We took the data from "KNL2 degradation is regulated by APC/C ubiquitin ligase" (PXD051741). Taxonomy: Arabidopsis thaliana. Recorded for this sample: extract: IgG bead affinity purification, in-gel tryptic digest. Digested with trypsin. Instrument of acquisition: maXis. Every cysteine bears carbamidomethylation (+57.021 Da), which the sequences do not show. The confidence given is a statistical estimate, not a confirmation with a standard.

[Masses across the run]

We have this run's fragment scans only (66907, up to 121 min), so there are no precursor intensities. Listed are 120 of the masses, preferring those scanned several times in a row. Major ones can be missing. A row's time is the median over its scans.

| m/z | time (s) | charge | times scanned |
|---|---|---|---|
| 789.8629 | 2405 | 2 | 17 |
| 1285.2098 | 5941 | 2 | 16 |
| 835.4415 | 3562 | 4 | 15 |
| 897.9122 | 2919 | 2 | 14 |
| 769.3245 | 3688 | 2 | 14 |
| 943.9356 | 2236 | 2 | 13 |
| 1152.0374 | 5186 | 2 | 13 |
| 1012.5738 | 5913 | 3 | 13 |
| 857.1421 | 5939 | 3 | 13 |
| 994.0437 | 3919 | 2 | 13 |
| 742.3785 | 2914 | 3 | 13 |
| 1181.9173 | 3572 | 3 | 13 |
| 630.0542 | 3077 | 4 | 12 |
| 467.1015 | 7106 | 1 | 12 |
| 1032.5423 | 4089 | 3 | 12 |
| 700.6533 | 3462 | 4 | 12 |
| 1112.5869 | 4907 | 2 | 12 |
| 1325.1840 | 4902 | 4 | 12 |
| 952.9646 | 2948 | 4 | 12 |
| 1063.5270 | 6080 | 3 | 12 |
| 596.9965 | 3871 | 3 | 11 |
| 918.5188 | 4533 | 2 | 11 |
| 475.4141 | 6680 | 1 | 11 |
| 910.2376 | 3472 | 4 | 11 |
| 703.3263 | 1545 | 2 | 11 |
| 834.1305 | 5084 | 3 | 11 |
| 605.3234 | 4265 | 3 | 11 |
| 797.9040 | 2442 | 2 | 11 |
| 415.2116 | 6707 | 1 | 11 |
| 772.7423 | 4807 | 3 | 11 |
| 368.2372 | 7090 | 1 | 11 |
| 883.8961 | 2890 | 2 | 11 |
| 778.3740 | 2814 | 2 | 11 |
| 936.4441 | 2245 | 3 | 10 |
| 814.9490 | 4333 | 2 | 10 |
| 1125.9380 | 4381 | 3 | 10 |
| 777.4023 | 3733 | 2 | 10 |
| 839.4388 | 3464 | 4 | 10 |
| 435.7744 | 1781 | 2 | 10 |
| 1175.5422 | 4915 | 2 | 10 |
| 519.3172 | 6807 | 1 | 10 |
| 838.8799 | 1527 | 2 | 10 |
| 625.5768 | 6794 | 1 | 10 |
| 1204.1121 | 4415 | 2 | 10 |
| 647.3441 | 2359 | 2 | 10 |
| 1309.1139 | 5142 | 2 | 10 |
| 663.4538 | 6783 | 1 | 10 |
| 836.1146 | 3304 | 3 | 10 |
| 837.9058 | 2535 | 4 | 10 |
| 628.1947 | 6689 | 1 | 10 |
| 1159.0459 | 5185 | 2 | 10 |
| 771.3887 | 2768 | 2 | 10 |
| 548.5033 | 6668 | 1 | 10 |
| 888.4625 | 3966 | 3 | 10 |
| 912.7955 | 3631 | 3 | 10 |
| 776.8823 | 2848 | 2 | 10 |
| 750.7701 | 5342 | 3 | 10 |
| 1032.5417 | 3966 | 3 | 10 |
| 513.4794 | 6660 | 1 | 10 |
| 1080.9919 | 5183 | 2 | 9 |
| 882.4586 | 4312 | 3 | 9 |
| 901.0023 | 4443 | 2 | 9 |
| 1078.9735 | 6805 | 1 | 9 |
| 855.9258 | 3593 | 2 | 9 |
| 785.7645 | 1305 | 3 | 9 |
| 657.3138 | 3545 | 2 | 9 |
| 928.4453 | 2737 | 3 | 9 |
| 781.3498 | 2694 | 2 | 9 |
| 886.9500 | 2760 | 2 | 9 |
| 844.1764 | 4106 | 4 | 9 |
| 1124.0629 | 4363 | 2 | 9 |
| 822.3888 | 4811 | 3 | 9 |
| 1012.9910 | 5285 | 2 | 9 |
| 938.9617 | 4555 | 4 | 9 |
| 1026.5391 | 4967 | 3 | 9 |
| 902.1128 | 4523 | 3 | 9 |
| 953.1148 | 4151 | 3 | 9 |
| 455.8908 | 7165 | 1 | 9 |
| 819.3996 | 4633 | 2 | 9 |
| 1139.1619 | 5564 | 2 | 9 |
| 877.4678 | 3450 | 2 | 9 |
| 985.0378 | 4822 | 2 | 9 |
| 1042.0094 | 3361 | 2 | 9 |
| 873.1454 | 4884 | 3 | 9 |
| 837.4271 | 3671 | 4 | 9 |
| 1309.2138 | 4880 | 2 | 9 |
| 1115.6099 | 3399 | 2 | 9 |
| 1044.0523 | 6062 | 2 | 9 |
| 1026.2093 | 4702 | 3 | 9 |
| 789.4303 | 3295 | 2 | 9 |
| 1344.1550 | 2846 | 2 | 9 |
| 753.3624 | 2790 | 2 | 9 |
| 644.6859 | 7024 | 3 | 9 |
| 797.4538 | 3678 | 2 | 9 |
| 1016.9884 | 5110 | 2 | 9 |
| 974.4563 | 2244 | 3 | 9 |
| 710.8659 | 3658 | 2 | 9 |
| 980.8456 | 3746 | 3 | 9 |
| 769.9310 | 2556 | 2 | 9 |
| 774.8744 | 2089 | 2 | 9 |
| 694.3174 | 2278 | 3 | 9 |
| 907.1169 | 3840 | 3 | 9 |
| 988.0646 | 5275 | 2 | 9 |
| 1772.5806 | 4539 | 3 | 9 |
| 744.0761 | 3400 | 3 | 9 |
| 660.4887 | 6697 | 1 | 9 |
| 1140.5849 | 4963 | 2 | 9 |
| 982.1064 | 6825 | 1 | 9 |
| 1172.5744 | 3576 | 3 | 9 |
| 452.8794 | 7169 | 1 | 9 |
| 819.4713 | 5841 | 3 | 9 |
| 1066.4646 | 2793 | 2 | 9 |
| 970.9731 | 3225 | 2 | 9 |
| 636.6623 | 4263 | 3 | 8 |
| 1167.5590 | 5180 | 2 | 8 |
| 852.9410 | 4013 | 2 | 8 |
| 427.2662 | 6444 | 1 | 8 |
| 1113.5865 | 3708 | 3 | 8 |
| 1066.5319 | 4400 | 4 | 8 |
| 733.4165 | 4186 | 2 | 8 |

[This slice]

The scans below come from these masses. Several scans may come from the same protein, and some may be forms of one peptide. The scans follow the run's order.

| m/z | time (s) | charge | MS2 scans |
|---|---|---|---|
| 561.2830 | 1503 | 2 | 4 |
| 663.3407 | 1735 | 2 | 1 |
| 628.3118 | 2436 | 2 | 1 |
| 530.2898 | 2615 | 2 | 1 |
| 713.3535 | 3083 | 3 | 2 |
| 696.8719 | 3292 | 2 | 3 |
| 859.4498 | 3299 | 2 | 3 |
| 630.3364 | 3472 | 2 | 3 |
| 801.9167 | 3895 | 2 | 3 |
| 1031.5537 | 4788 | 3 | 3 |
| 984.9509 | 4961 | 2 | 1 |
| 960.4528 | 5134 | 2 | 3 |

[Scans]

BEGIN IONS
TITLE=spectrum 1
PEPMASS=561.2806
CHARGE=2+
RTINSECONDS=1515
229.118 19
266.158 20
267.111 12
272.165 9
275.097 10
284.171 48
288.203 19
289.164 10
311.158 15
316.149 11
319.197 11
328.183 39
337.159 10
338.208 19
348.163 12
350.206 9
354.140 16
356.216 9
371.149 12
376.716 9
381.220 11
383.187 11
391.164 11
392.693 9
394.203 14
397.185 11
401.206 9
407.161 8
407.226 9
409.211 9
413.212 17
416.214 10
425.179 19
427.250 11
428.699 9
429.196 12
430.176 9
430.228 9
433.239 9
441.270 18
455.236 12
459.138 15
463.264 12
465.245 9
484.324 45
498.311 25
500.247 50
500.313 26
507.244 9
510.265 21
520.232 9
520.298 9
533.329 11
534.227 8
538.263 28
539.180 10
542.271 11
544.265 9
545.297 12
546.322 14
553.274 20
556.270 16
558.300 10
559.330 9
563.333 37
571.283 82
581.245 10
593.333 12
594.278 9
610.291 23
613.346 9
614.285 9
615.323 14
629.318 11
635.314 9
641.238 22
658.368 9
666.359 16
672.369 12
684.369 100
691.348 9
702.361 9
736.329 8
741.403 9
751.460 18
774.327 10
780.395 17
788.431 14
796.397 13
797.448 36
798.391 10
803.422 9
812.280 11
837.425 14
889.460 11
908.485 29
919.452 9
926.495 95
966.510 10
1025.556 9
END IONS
Best hit: no peptide assigned

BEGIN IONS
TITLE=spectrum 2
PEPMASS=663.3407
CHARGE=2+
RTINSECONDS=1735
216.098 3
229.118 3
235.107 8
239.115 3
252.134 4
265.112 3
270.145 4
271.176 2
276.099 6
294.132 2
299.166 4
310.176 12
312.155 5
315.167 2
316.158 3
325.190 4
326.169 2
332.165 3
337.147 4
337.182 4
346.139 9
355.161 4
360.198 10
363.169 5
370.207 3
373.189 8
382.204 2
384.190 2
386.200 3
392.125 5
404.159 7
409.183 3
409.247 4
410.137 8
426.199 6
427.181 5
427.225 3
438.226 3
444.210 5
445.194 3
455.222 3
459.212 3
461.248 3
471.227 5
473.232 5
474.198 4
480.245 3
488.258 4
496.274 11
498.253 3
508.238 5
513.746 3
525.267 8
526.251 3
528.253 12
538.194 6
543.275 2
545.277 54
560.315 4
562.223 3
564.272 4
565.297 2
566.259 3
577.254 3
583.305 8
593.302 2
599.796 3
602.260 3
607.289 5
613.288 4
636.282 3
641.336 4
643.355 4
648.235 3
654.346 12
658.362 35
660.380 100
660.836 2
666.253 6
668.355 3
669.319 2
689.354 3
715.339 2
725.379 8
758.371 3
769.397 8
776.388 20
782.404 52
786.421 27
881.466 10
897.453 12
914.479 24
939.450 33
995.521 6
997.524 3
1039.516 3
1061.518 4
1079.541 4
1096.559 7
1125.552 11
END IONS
Best hit: VTSVYSEVQASR
Confidence in the match: 90%
Protein: Pyrophosphate--fructose 6-phosphate 1-phosphotransferase subunit beta 2 (PFP-BETA2, F4JGR5)
Identified fragments:
461.25 y(4)+
560.32 y(5)+
689.35 y(6)+
776.39 y(7)+
939.45 y(8)+
1125.55 y(10)+
316.16 y(3)-NH3+
758.37 y(7)-H2O+
270.15 b(3)-H2O+
Likely interfering peptide: EVTNVGAASSVYK (2+), giving b(2)+ 229.12, y(2)+ 310.18, b(4)+ 444.21, y(4)+ 496.27, b(5)+ 543.28, y(5)+ 583.31, y(6)+ 654.35, y(7)+ 725.38, y(8)+ 782.40, y(9)+ 881.47, y(11)+ 1096.56

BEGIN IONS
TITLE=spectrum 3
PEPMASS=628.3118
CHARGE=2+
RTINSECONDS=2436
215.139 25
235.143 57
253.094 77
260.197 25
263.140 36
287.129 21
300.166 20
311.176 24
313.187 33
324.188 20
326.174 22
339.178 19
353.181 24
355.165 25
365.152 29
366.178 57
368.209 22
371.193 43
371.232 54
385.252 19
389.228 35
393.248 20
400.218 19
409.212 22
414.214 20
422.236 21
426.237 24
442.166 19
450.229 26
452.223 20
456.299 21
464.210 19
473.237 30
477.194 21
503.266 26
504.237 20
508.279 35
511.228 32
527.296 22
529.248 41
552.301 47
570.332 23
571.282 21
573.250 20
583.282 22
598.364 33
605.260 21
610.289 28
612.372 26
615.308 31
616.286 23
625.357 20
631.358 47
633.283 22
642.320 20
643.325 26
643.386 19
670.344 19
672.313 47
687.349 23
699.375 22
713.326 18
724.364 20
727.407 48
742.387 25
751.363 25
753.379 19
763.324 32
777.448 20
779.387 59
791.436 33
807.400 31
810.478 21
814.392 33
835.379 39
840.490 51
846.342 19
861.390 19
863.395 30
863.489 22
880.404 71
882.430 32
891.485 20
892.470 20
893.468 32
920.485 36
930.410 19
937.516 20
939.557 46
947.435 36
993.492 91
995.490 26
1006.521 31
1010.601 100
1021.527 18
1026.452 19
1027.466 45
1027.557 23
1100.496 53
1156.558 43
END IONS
Best hit: VYLEQDDFVK
Confidence in the match: 99%
Protein: Hsp70-Hsp90 organizing protein 3 (HOP3, Q9STH1)
Identified fragments:
393.25 y(3)+
508.28 y(4)+
751.36 y(6)+
880.40 y(7)+
993.49 y(8)+
1156.56 y(9)+
263.14 b(2)+
615.31 b(5)-H2O+
235.14 a(2)+

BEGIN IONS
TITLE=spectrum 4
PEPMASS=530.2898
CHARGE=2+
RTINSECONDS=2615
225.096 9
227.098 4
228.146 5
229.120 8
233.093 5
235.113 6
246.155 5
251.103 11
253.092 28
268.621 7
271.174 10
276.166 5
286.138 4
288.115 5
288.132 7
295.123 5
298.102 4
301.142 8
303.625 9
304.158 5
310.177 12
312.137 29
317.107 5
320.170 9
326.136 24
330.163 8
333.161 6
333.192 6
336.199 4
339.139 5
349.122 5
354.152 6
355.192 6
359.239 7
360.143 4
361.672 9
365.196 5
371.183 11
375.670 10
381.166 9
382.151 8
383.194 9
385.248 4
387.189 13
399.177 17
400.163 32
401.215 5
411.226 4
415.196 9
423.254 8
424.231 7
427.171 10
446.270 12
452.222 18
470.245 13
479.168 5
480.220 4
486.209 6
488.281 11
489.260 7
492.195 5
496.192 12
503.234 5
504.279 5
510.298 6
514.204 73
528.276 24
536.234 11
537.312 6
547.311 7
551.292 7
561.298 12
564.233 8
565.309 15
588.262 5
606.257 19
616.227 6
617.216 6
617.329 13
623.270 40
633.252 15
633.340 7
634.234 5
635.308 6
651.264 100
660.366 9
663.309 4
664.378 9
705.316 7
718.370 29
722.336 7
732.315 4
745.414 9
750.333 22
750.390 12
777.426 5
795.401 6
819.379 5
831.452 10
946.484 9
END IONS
Best hit: IDITEELAR
Confidence in the match: 90%
Protein: hypothetical protein (At2g26920, A0A7G2ECQ2)
Identified fragments:
246.16 y(2)+
359.24 y(3)+
488.28 y(4)+
617.33 y(5)+
718.37 y(6)+
831.45 y(7)+
946.48 y(8)+
229.12 b(2)+
228.15 y(2)-H2O+

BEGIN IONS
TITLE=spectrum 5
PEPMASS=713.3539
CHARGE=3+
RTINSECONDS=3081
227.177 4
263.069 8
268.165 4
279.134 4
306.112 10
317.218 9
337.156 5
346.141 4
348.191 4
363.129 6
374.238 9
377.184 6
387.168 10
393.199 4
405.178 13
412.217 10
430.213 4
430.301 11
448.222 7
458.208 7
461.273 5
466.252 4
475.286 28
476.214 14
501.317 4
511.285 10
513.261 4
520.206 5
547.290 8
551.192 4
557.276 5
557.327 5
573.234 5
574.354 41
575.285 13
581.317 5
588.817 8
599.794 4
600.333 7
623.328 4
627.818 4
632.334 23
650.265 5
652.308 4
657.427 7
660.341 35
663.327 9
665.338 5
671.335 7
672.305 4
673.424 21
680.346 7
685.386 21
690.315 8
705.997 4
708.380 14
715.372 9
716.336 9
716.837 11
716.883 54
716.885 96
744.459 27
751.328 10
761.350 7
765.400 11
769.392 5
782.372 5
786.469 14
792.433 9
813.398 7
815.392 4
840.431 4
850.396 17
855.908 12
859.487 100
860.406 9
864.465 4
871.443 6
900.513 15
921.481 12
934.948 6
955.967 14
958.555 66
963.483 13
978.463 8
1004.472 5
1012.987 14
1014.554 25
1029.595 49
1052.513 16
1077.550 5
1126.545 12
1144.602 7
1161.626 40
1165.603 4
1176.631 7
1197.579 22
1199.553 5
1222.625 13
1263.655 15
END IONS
Best hit: INSLFYGHEDGLQLQEFK
Confidence in the match: 90%
Protein: Probable serine/threonine protein phosphatase 2A regulatory subunit B''delta (B''DELTA, Q9SLI8)
Identified fragments:
792.43 y(6)+
1077.55 y(9)+
782.37 y(13)++
855.91 y(14)++
955.97 y(16)++
1012.99 y(17)++
663.33 y(11)-H2O++
1004.47 y(17)-NH3++

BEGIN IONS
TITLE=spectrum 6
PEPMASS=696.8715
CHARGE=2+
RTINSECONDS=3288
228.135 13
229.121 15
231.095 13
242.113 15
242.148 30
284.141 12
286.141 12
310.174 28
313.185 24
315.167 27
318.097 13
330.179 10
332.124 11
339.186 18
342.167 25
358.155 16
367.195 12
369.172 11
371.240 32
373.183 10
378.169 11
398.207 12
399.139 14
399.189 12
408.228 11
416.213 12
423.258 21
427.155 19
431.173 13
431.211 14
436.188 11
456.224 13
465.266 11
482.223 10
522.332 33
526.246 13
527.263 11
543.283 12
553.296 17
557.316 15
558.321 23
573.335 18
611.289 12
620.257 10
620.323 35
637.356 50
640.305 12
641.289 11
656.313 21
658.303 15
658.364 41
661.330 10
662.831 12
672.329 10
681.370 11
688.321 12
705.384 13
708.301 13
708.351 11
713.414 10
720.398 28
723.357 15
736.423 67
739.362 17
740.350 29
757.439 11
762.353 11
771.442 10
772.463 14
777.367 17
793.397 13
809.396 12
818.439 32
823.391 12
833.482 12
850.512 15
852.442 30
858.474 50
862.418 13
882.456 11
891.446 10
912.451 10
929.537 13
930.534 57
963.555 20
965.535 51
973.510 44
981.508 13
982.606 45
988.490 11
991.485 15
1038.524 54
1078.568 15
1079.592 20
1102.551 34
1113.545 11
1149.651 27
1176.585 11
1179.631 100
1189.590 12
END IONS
Best hit: NVTDNIVDVIYK
Confidence in the match: 99%
Protein: Pyrophosphate--fructose 6-phosphate 1-phosphotransferase subunit beta 2 (PFP-BETA2, F4JGR5)
Identified fragments:
310.17 y(2)+
423.26 y(3)+
522.33 y(4)+
637.36 y(5)+
736.42 y(6)+
963.56 y(8)+
1078.57 y(9)+
1179.63 y(10)+
315.17 b(3)+
620.32 y(5)-NH3+
640.31 b(6)-NH3+
739.36 b(7)-NH3+

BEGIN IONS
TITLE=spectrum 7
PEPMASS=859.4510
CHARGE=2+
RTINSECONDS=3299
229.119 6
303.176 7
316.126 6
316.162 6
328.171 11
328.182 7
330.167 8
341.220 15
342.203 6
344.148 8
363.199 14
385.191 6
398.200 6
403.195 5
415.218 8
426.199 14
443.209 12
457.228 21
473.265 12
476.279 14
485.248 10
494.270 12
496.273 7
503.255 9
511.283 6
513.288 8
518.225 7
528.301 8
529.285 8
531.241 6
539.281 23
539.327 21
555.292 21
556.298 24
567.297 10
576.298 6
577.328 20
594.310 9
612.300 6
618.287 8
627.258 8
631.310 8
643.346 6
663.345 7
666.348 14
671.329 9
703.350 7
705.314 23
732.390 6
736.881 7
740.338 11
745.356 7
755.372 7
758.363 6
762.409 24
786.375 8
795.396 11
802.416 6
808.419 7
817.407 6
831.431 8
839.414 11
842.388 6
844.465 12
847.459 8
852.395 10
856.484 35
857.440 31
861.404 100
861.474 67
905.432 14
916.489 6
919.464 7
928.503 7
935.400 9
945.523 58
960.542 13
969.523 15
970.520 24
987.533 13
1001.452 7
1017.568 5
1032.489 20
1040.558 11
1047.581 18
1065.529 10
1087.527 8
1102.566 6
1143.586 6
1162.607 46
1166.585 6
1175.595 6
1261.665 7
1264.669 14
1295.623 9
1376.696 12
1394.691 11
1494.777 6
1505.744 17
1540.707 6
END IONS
Best hit: IVEDVDSVVNATLSTR
Confidence in the match: 99%
Protein: Serine/threonine-protein kinase STY8 (STY8, O22558)
Identified fragments:
363.20 y(3)+
476.28 y(4)+
577.33 y(5)+
762.41 y(7)+
861.47 y(8)+
960.54 y(9)+
1047.58 y(10)+
1162.61 y(11)+
1261.67 y(12)+
1376.70 y(13)+
1505.74 y(14)+
342.20 b(3)+
457.23 b(4)+
556.30 b(5)+
671.33 b(6)+
758.36 b(7)+
857.44 b(8)+
844.47 y(8)-NH3+
740.34 b(7)-H2O+
839.41 b(8)-H2O+
528.30 a(5)+
344.15 int. VED

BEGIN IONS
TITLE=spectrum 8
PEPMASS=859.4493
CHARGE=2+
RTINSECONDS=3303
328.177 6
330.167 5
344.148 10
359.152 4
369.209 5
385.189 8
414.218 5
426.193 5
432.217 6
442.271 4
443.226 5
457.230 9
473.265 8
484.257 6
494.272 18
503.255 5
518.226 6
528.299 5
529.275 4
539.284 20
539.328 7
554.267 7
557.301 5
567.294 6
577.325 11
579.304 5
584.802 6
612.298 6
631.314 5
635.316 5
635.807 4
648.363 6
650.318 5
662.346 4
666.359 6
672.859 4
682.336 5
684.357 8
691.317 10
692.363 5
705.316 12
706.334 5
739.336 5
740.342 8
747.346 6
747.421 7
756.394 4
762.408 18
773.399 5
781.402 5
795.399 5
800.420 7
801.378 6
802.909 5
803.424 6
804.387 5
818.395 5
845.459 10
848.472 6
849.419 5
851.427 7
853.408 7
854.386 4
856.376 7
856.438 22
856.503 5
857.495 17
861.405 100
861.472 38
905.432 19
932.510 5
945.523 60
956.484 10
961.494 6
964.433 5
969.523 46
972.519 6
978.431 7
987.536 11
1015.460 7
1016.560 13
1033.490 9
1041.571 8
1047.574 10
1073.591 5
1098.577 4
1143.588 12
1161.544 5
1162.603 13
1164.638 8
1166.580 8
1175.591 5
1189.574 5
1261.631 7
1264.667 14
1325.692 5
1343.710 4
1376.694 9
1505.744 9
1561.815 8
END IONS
Same precursor as scan 7 and at about the same time. Recurring here: that scan's b(4)+, y(5)+, y(7)+, y(8)+, y(10)+, y(11)+, y(13)+ and y(14)+.
Best hit: IVEDVDSVVNATLSTR
Confidence in the match: 99%
Protein: Serine/threonine-protein kinase STY8 (STY8, O22558)
Identified fragments:
577.33 y(5)+
648.36 y(6)+
762.41 y(7)+
861.47 y(8)+
1047.57 y(10)+
1162.60 y(11)+
1376.69 y(13)+
1505.74 y(14)+
802.91 y(15)++
457.23 b(4)+
956.48 b(9)+
740.34 b(7)-H2O+

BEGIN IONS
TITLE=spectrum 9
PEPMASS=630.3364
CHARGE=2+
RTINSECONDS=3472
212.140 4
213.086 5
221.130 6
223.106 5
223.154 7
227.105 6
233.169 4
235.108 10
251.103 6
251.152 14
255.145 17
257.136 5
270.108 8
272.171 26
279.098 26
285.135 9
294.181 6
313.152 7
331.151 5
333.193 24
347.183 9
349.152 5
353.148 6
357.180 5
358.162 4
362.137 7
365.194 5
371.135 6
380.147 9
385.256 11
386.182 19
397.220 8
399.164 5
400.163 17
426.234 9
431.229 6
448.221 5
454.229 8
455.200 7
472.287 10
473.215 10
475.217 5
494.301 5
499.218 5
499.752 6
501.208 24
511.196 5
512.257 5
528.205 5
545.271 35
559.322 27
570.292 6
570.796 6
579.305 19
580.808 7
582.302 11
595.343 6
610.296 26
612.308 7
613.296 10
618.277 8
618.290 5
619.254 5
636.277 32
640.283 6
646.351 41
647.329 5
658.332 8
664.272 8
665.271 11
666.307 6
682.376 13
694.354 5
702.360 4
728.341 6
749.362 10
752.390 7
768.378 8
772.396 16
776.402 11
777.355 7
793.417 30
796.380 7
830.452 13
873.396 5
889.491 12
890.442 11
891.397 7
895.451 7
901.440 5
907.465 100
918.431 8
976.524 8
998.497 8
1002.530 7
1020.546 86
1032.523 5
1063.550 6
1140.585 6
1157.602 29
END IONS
Best hit: VPSFFSTSIFK
Confidence in the match: 90%
Protein: Probable serine/threonine protein phosphatase 2A regulatory subunit B''delta (B''DELTA, Q9SLI8)
Identified fragments:
294.18 y(2)+
494.30 y(4)+
595.34 y(5)+
682.38 y(6)+
976.52 y(8)+
1063.55 y(9)+
580.81 y(10)++
431.23 b(4)+
647.33 b(6)-H2O+

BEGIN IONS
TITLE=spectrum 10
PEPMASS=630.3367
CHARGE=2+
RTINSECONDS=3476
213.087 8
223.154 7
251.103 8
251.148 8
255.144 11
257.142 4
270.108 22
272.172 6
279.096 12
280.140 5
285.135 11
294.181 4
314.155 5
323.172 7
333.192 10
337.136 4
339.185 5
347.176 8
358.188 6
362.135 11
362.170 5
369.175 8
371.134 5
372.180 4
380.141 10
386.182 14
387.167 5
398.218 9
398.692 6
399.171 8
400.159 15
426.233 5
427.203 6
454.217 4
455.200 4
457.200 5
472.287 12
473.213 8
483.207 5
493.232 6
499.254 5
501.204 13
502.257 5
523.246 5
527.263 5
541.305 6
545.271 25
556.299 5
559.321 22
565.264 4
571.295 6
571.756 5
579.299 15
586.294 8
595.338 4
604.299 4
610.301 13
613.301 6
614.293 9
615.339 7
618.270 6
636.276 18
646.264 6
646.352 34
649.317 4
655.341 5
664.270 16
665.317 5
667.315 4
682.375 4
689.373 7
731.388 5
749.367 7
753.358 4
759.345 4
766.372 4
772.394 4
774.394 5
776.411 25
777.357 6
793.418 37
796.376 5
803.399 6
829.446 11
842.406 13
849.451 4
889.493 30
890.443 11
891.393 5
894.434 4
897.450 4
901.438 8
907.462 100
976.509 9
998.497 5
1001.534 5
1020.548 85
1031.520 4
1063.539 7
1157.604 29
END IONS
The same precursor as scan 9 and at about the same time. The peaks in common include that scan's y(2)+, y(5)+, y(6)+, y(8)+ and y(9)+.
Best hit: VPSFFSTSIFK
Confidence in the match: 90%
Protein: Probable serine/threonine protein phosphatase 2A regulatory subunit B''delta (B''DELTA, Q9SLI8)
Identified fragments:
294.18 y(2)+
595.34 y(5)+
682.38 y(6)+
829.45 y(7)+
976.51 y(8)+
1063.54 y(9)+
665.32 b(6)+
766.37 b(7)+

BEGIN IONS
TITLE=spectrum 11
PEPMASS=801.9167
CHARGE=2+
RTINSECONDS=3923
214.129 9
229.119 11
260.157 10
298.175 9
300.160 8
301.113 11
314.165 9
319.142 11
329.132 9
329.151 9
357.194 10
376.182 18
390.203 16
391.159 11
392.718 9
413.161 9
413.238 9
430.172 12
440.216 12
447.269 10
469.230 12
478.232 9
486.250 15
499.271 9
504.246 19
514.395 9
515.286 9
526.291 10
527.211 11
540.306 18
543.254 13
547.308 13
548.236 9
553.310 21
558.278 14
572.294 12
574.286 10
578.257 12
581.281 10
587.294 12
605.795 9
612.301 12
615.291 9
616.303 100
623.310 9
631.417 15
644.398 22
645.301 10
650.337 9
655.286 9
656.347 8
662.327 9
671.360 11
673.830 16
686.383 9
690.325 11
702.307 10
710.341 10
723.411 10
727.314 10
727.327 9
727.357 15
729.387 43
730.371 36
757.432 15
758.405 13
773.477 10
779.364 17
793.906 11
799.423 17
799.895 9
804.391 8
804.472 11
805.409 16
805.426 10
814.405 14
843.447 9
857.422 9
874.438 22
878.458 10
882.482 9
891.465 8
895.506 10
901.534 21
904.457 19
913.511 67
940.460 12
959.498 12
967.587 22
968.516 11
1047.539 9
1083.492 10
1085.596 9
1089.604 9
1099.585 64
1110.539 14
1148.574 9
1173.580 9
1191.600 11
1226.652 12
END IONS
Best hit: LFDQWLALPETNR
Confidence in the match: 99%
Protein: Probable serine/threonine protein phosphatase 2A regulatory subunit B''delta (B''DELTA, Q9SLI8)
Identified fragments:
390.20 y(3)+
616.30 y(5)+
729.39 y(6)+
913.51 y(8)+
1099.59 y(9)+
376.18 b(3)+
504.25 b(4)+
690.33 b(5)+
874.44 b(7)+
895.51 y(8)-H2O+
857.42 b(7)-NH3+
662.33 a(5)+
391.16 int. FDQ
430.17 int. DQW
543.25 int. DQWL

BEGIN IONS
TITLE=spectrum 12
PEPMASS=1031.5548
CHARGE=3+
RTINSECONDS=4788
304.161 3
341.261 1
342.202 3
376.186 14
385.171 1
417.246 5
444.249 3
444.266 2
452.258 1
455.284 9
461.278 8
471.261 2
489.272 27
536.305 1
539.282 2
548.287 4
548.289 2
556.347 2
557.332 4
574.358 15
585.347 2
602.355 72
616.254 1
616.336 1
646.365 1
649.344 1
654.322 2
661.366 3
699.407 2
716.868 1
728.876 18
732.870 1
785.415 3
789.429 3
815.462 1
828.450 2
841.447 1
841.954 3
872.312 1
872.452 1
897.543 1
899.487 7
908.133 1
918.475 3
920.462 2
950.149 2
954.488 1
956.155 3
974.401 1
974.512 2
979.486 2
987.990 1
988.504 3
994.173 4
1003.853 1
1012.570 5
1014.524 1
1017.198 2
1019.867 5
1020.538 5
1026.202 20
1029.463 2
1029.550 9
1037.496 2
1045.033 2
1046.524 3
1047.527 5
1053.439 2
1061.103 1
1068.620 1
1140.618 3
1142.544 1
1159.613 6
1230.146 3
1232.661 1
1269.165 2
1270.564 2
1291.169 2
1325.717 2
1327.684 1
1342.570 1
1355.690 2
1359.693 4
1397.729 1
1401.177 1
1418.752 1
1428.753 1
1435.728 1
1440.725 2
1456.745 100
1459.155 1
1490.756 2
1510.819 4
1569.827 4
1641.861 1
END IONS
Best hit: N[+0.9840]LKKETLEIFEFLPQTIQEQLMLER isolated at M+1
Confidence in the match: 55%
Close rivals: NLKKETLEIFEFLPQTIQEQLMLER isolated at M+2 [25%]; NLKKETLEIFEFLPQ[+0.9840]TIQEQLMLER isolated at M+1 [5%]
Protein: Pyrophosphate--fructose 6-phosphate 1-phosphotransferase subunit beta 2 (PFP-BETA2, F4JGR5)
Identified fragments for the leading candidate:
304.16 y(2)+
417.25 y(3)+
548.29 y(4)+
661.37 y(5)+
789.43 y(6)+
918.48 y(7)+
1046.52 y(8)+
1159.61 y(9)+
1359.69 y(22)-NH3++
1047.53 y(8)+ isotope

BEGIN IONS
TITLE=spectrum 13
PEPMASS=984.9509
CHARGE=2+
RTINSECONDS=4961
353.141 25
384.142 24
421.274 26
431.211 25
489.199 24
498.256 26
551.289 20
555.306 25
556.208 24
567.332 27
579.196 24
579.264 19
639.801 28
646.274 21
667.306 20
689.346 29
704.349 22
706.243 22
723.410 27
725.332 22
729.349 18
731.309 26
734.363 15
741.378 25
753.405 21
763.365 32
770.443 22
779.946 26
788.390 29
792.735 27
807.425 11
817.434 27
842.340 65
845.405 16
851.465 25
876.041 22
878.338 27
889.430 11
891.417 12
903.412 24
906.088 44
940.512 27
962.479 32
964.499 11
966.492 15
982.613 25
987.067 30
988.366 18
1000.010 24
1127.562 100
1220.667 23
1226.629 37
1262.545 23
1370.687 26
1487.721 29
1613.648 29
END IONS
Best hit: MGYEDFVYFILAEEDK
Confidence in the match: 90%
Protein: Probable serine/threonine protein phosphatase 2A regulatory subunit B''delta (B''DELTA, Q9SLI8) (or a close relative)
Identified fragments:
704.35 y(6)+
817.43 y(7)+
964.50 y(8)+
1127.56 y(9)+
1226.63 y(10)+
842.34 b(7)+

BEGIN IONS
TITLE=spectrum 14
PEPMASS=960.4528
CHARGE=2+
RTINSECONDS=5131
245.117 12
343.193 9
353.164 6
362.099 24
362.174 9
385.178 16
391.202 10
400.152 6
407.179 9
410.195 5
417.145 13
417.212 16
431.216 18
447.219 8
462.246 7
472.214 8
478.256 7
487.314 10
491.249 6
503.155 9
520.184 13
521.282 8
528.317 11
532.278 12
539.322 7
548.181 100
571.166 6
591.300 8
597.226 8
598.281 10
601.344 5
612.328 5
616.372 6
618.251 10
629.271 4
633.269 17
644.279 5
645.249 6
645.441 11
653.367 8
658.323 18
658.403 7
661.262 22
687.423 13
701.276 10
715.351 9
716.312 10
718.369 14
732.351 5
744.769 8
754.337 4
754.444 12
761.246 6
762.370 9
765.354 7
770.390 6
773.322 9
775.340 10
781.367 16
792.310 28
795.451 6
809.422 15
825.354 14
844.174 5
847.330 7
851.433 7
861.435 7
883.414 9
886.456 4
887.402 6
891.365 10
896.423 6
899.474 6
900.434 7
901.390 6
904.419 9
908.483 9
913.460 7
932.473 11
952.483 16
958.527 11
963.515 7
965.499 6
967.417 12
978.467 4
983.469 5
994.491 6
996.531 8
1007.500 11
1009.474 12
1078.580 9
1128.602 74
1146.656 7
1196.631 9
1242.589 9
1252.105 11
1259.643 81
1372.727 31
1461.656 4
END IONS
Best hit: DDMWIMPVEIVEWTR
Confidence in the match: 99%
Protein: Uncharacterized protein F9D24.20 (ECAP, Q9M2K5)
Identified fragments:
462.25 y(3)+
932.47 y(7)+
1128.60 y(9)+
1259.64 y(10)+
1372.73 y(11)+
362.10 b(3)+
548.18 b(4)+
661.26 b(5)+
792.31 b(6)+
520.18 a(4)+
633.27 a(5)+

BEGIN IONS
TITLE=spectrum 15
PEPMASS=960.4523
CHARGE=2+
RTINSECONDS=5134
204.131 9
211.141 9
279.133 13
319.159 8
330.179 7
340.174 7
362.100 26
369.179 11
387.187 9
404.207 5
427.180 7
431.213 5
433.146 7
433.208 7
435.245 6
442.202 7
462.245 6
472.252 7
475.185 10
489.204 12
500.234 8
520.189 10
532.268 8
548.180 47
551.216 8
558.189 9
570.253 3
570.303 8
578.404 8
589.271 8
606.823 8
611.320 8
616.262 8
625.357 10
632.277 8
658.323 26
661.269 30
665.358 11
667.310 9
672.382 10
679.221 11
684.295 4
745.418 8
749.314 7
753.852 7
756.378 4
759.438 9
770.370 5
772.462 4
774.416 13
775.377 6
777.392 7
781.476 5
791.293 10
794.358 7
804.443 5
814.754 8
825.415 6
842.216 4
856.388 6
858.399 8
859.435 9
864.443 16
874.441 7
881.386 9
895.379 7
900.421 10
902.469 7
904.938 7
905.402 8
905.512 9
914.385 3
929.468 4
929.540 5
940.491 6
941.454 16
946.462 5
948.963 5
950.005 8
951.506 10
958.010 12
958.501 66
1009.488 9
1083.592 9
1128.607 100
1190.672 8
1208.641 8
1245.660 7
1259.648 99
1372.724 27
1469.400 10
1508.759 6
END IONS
Same precursor as scan 14 and at about the same time. The peaks in common include that scan's b(3)+, b(4)+, b(5)+, y(3)+, y(9)+, y(10)+ and y(11)+.
Best hit: DDMWIMPVEIVEWTR
Confidence in the match: 90%
Protein: Uncharacterized protein F9D24.20 (ECAP, Q9M2K5)
Identified fragments:
462.25 y(3)+
1128.61 y(9)+
1259.65 y(10)+
1372.72 y(11)+
362.10 b(3)+
548.18 b(4)+
661.27 b(5)+
520.19 a(4)+
431.21 int. MWI

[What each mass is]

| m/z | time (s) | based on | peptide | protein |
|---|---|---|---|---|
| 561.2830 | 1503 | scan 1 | not assigned | - |
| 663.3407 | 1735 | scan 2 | VTSVYSEVQASR | PFP-BETA2 |
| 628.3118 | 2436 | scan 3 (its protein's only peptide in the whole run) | VYLEQDDFVK | HOP3 (rests on one peptide) |
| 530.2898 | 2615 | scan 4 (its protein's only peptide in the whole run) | IDITEELAR | hypothetical protein (A0A7G2ECQ2) (rests on one peptide) |
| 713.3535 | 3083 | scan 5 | INSLFYGHEDGLQLQEFK | B''DELTA |
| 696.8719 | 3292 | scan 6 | NVTDNIVDVIYK | PFP-BETA2 |
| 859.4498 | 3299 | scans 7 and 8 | IVEDVDSVVNATLSTR | STY8 |
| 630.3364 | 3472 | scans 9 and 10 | VPSFFSTSIFK | B''DELTA |
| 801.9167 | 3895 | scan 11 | LFDQWLALPETNR | B''DELTA |
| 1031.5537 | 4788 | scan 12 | N[+0.9840]LKKETLEIFEFLPQTIQEQLMLER isolated at M+1 (uncertain) | PFP-BETA2 |
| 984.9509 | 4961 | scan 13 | MGYEDFVYFILAEEDK | B''DELTA (or a close relative) |
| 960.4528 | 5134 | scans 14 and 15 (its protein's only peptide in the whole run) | DDMWIMPVEIVEWTR | ECAP (rests on one peptide) |

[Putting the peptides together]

- Scans 2, 6 and 12: 3 peptides of Pyrophosphate--fructose 6-phosphate 1-phosphotransferase subunit beta 2 (PFP-BETA2, F4JGR5). These scans cover residues 26-37, 311-322 and 371-395 of its 569 residues.
- Scans 5, 9, 10, 11 and 13: 4 peptides of Probable serine/threonine protein phosphatase 2A regulatory subunit B''delta (B''DELTA, Q9SLI8). These scans cover residues 31-43, 148-165, 174-184 and 371-386 of its 535 residues. 1 of the peptides could also come from a close relative.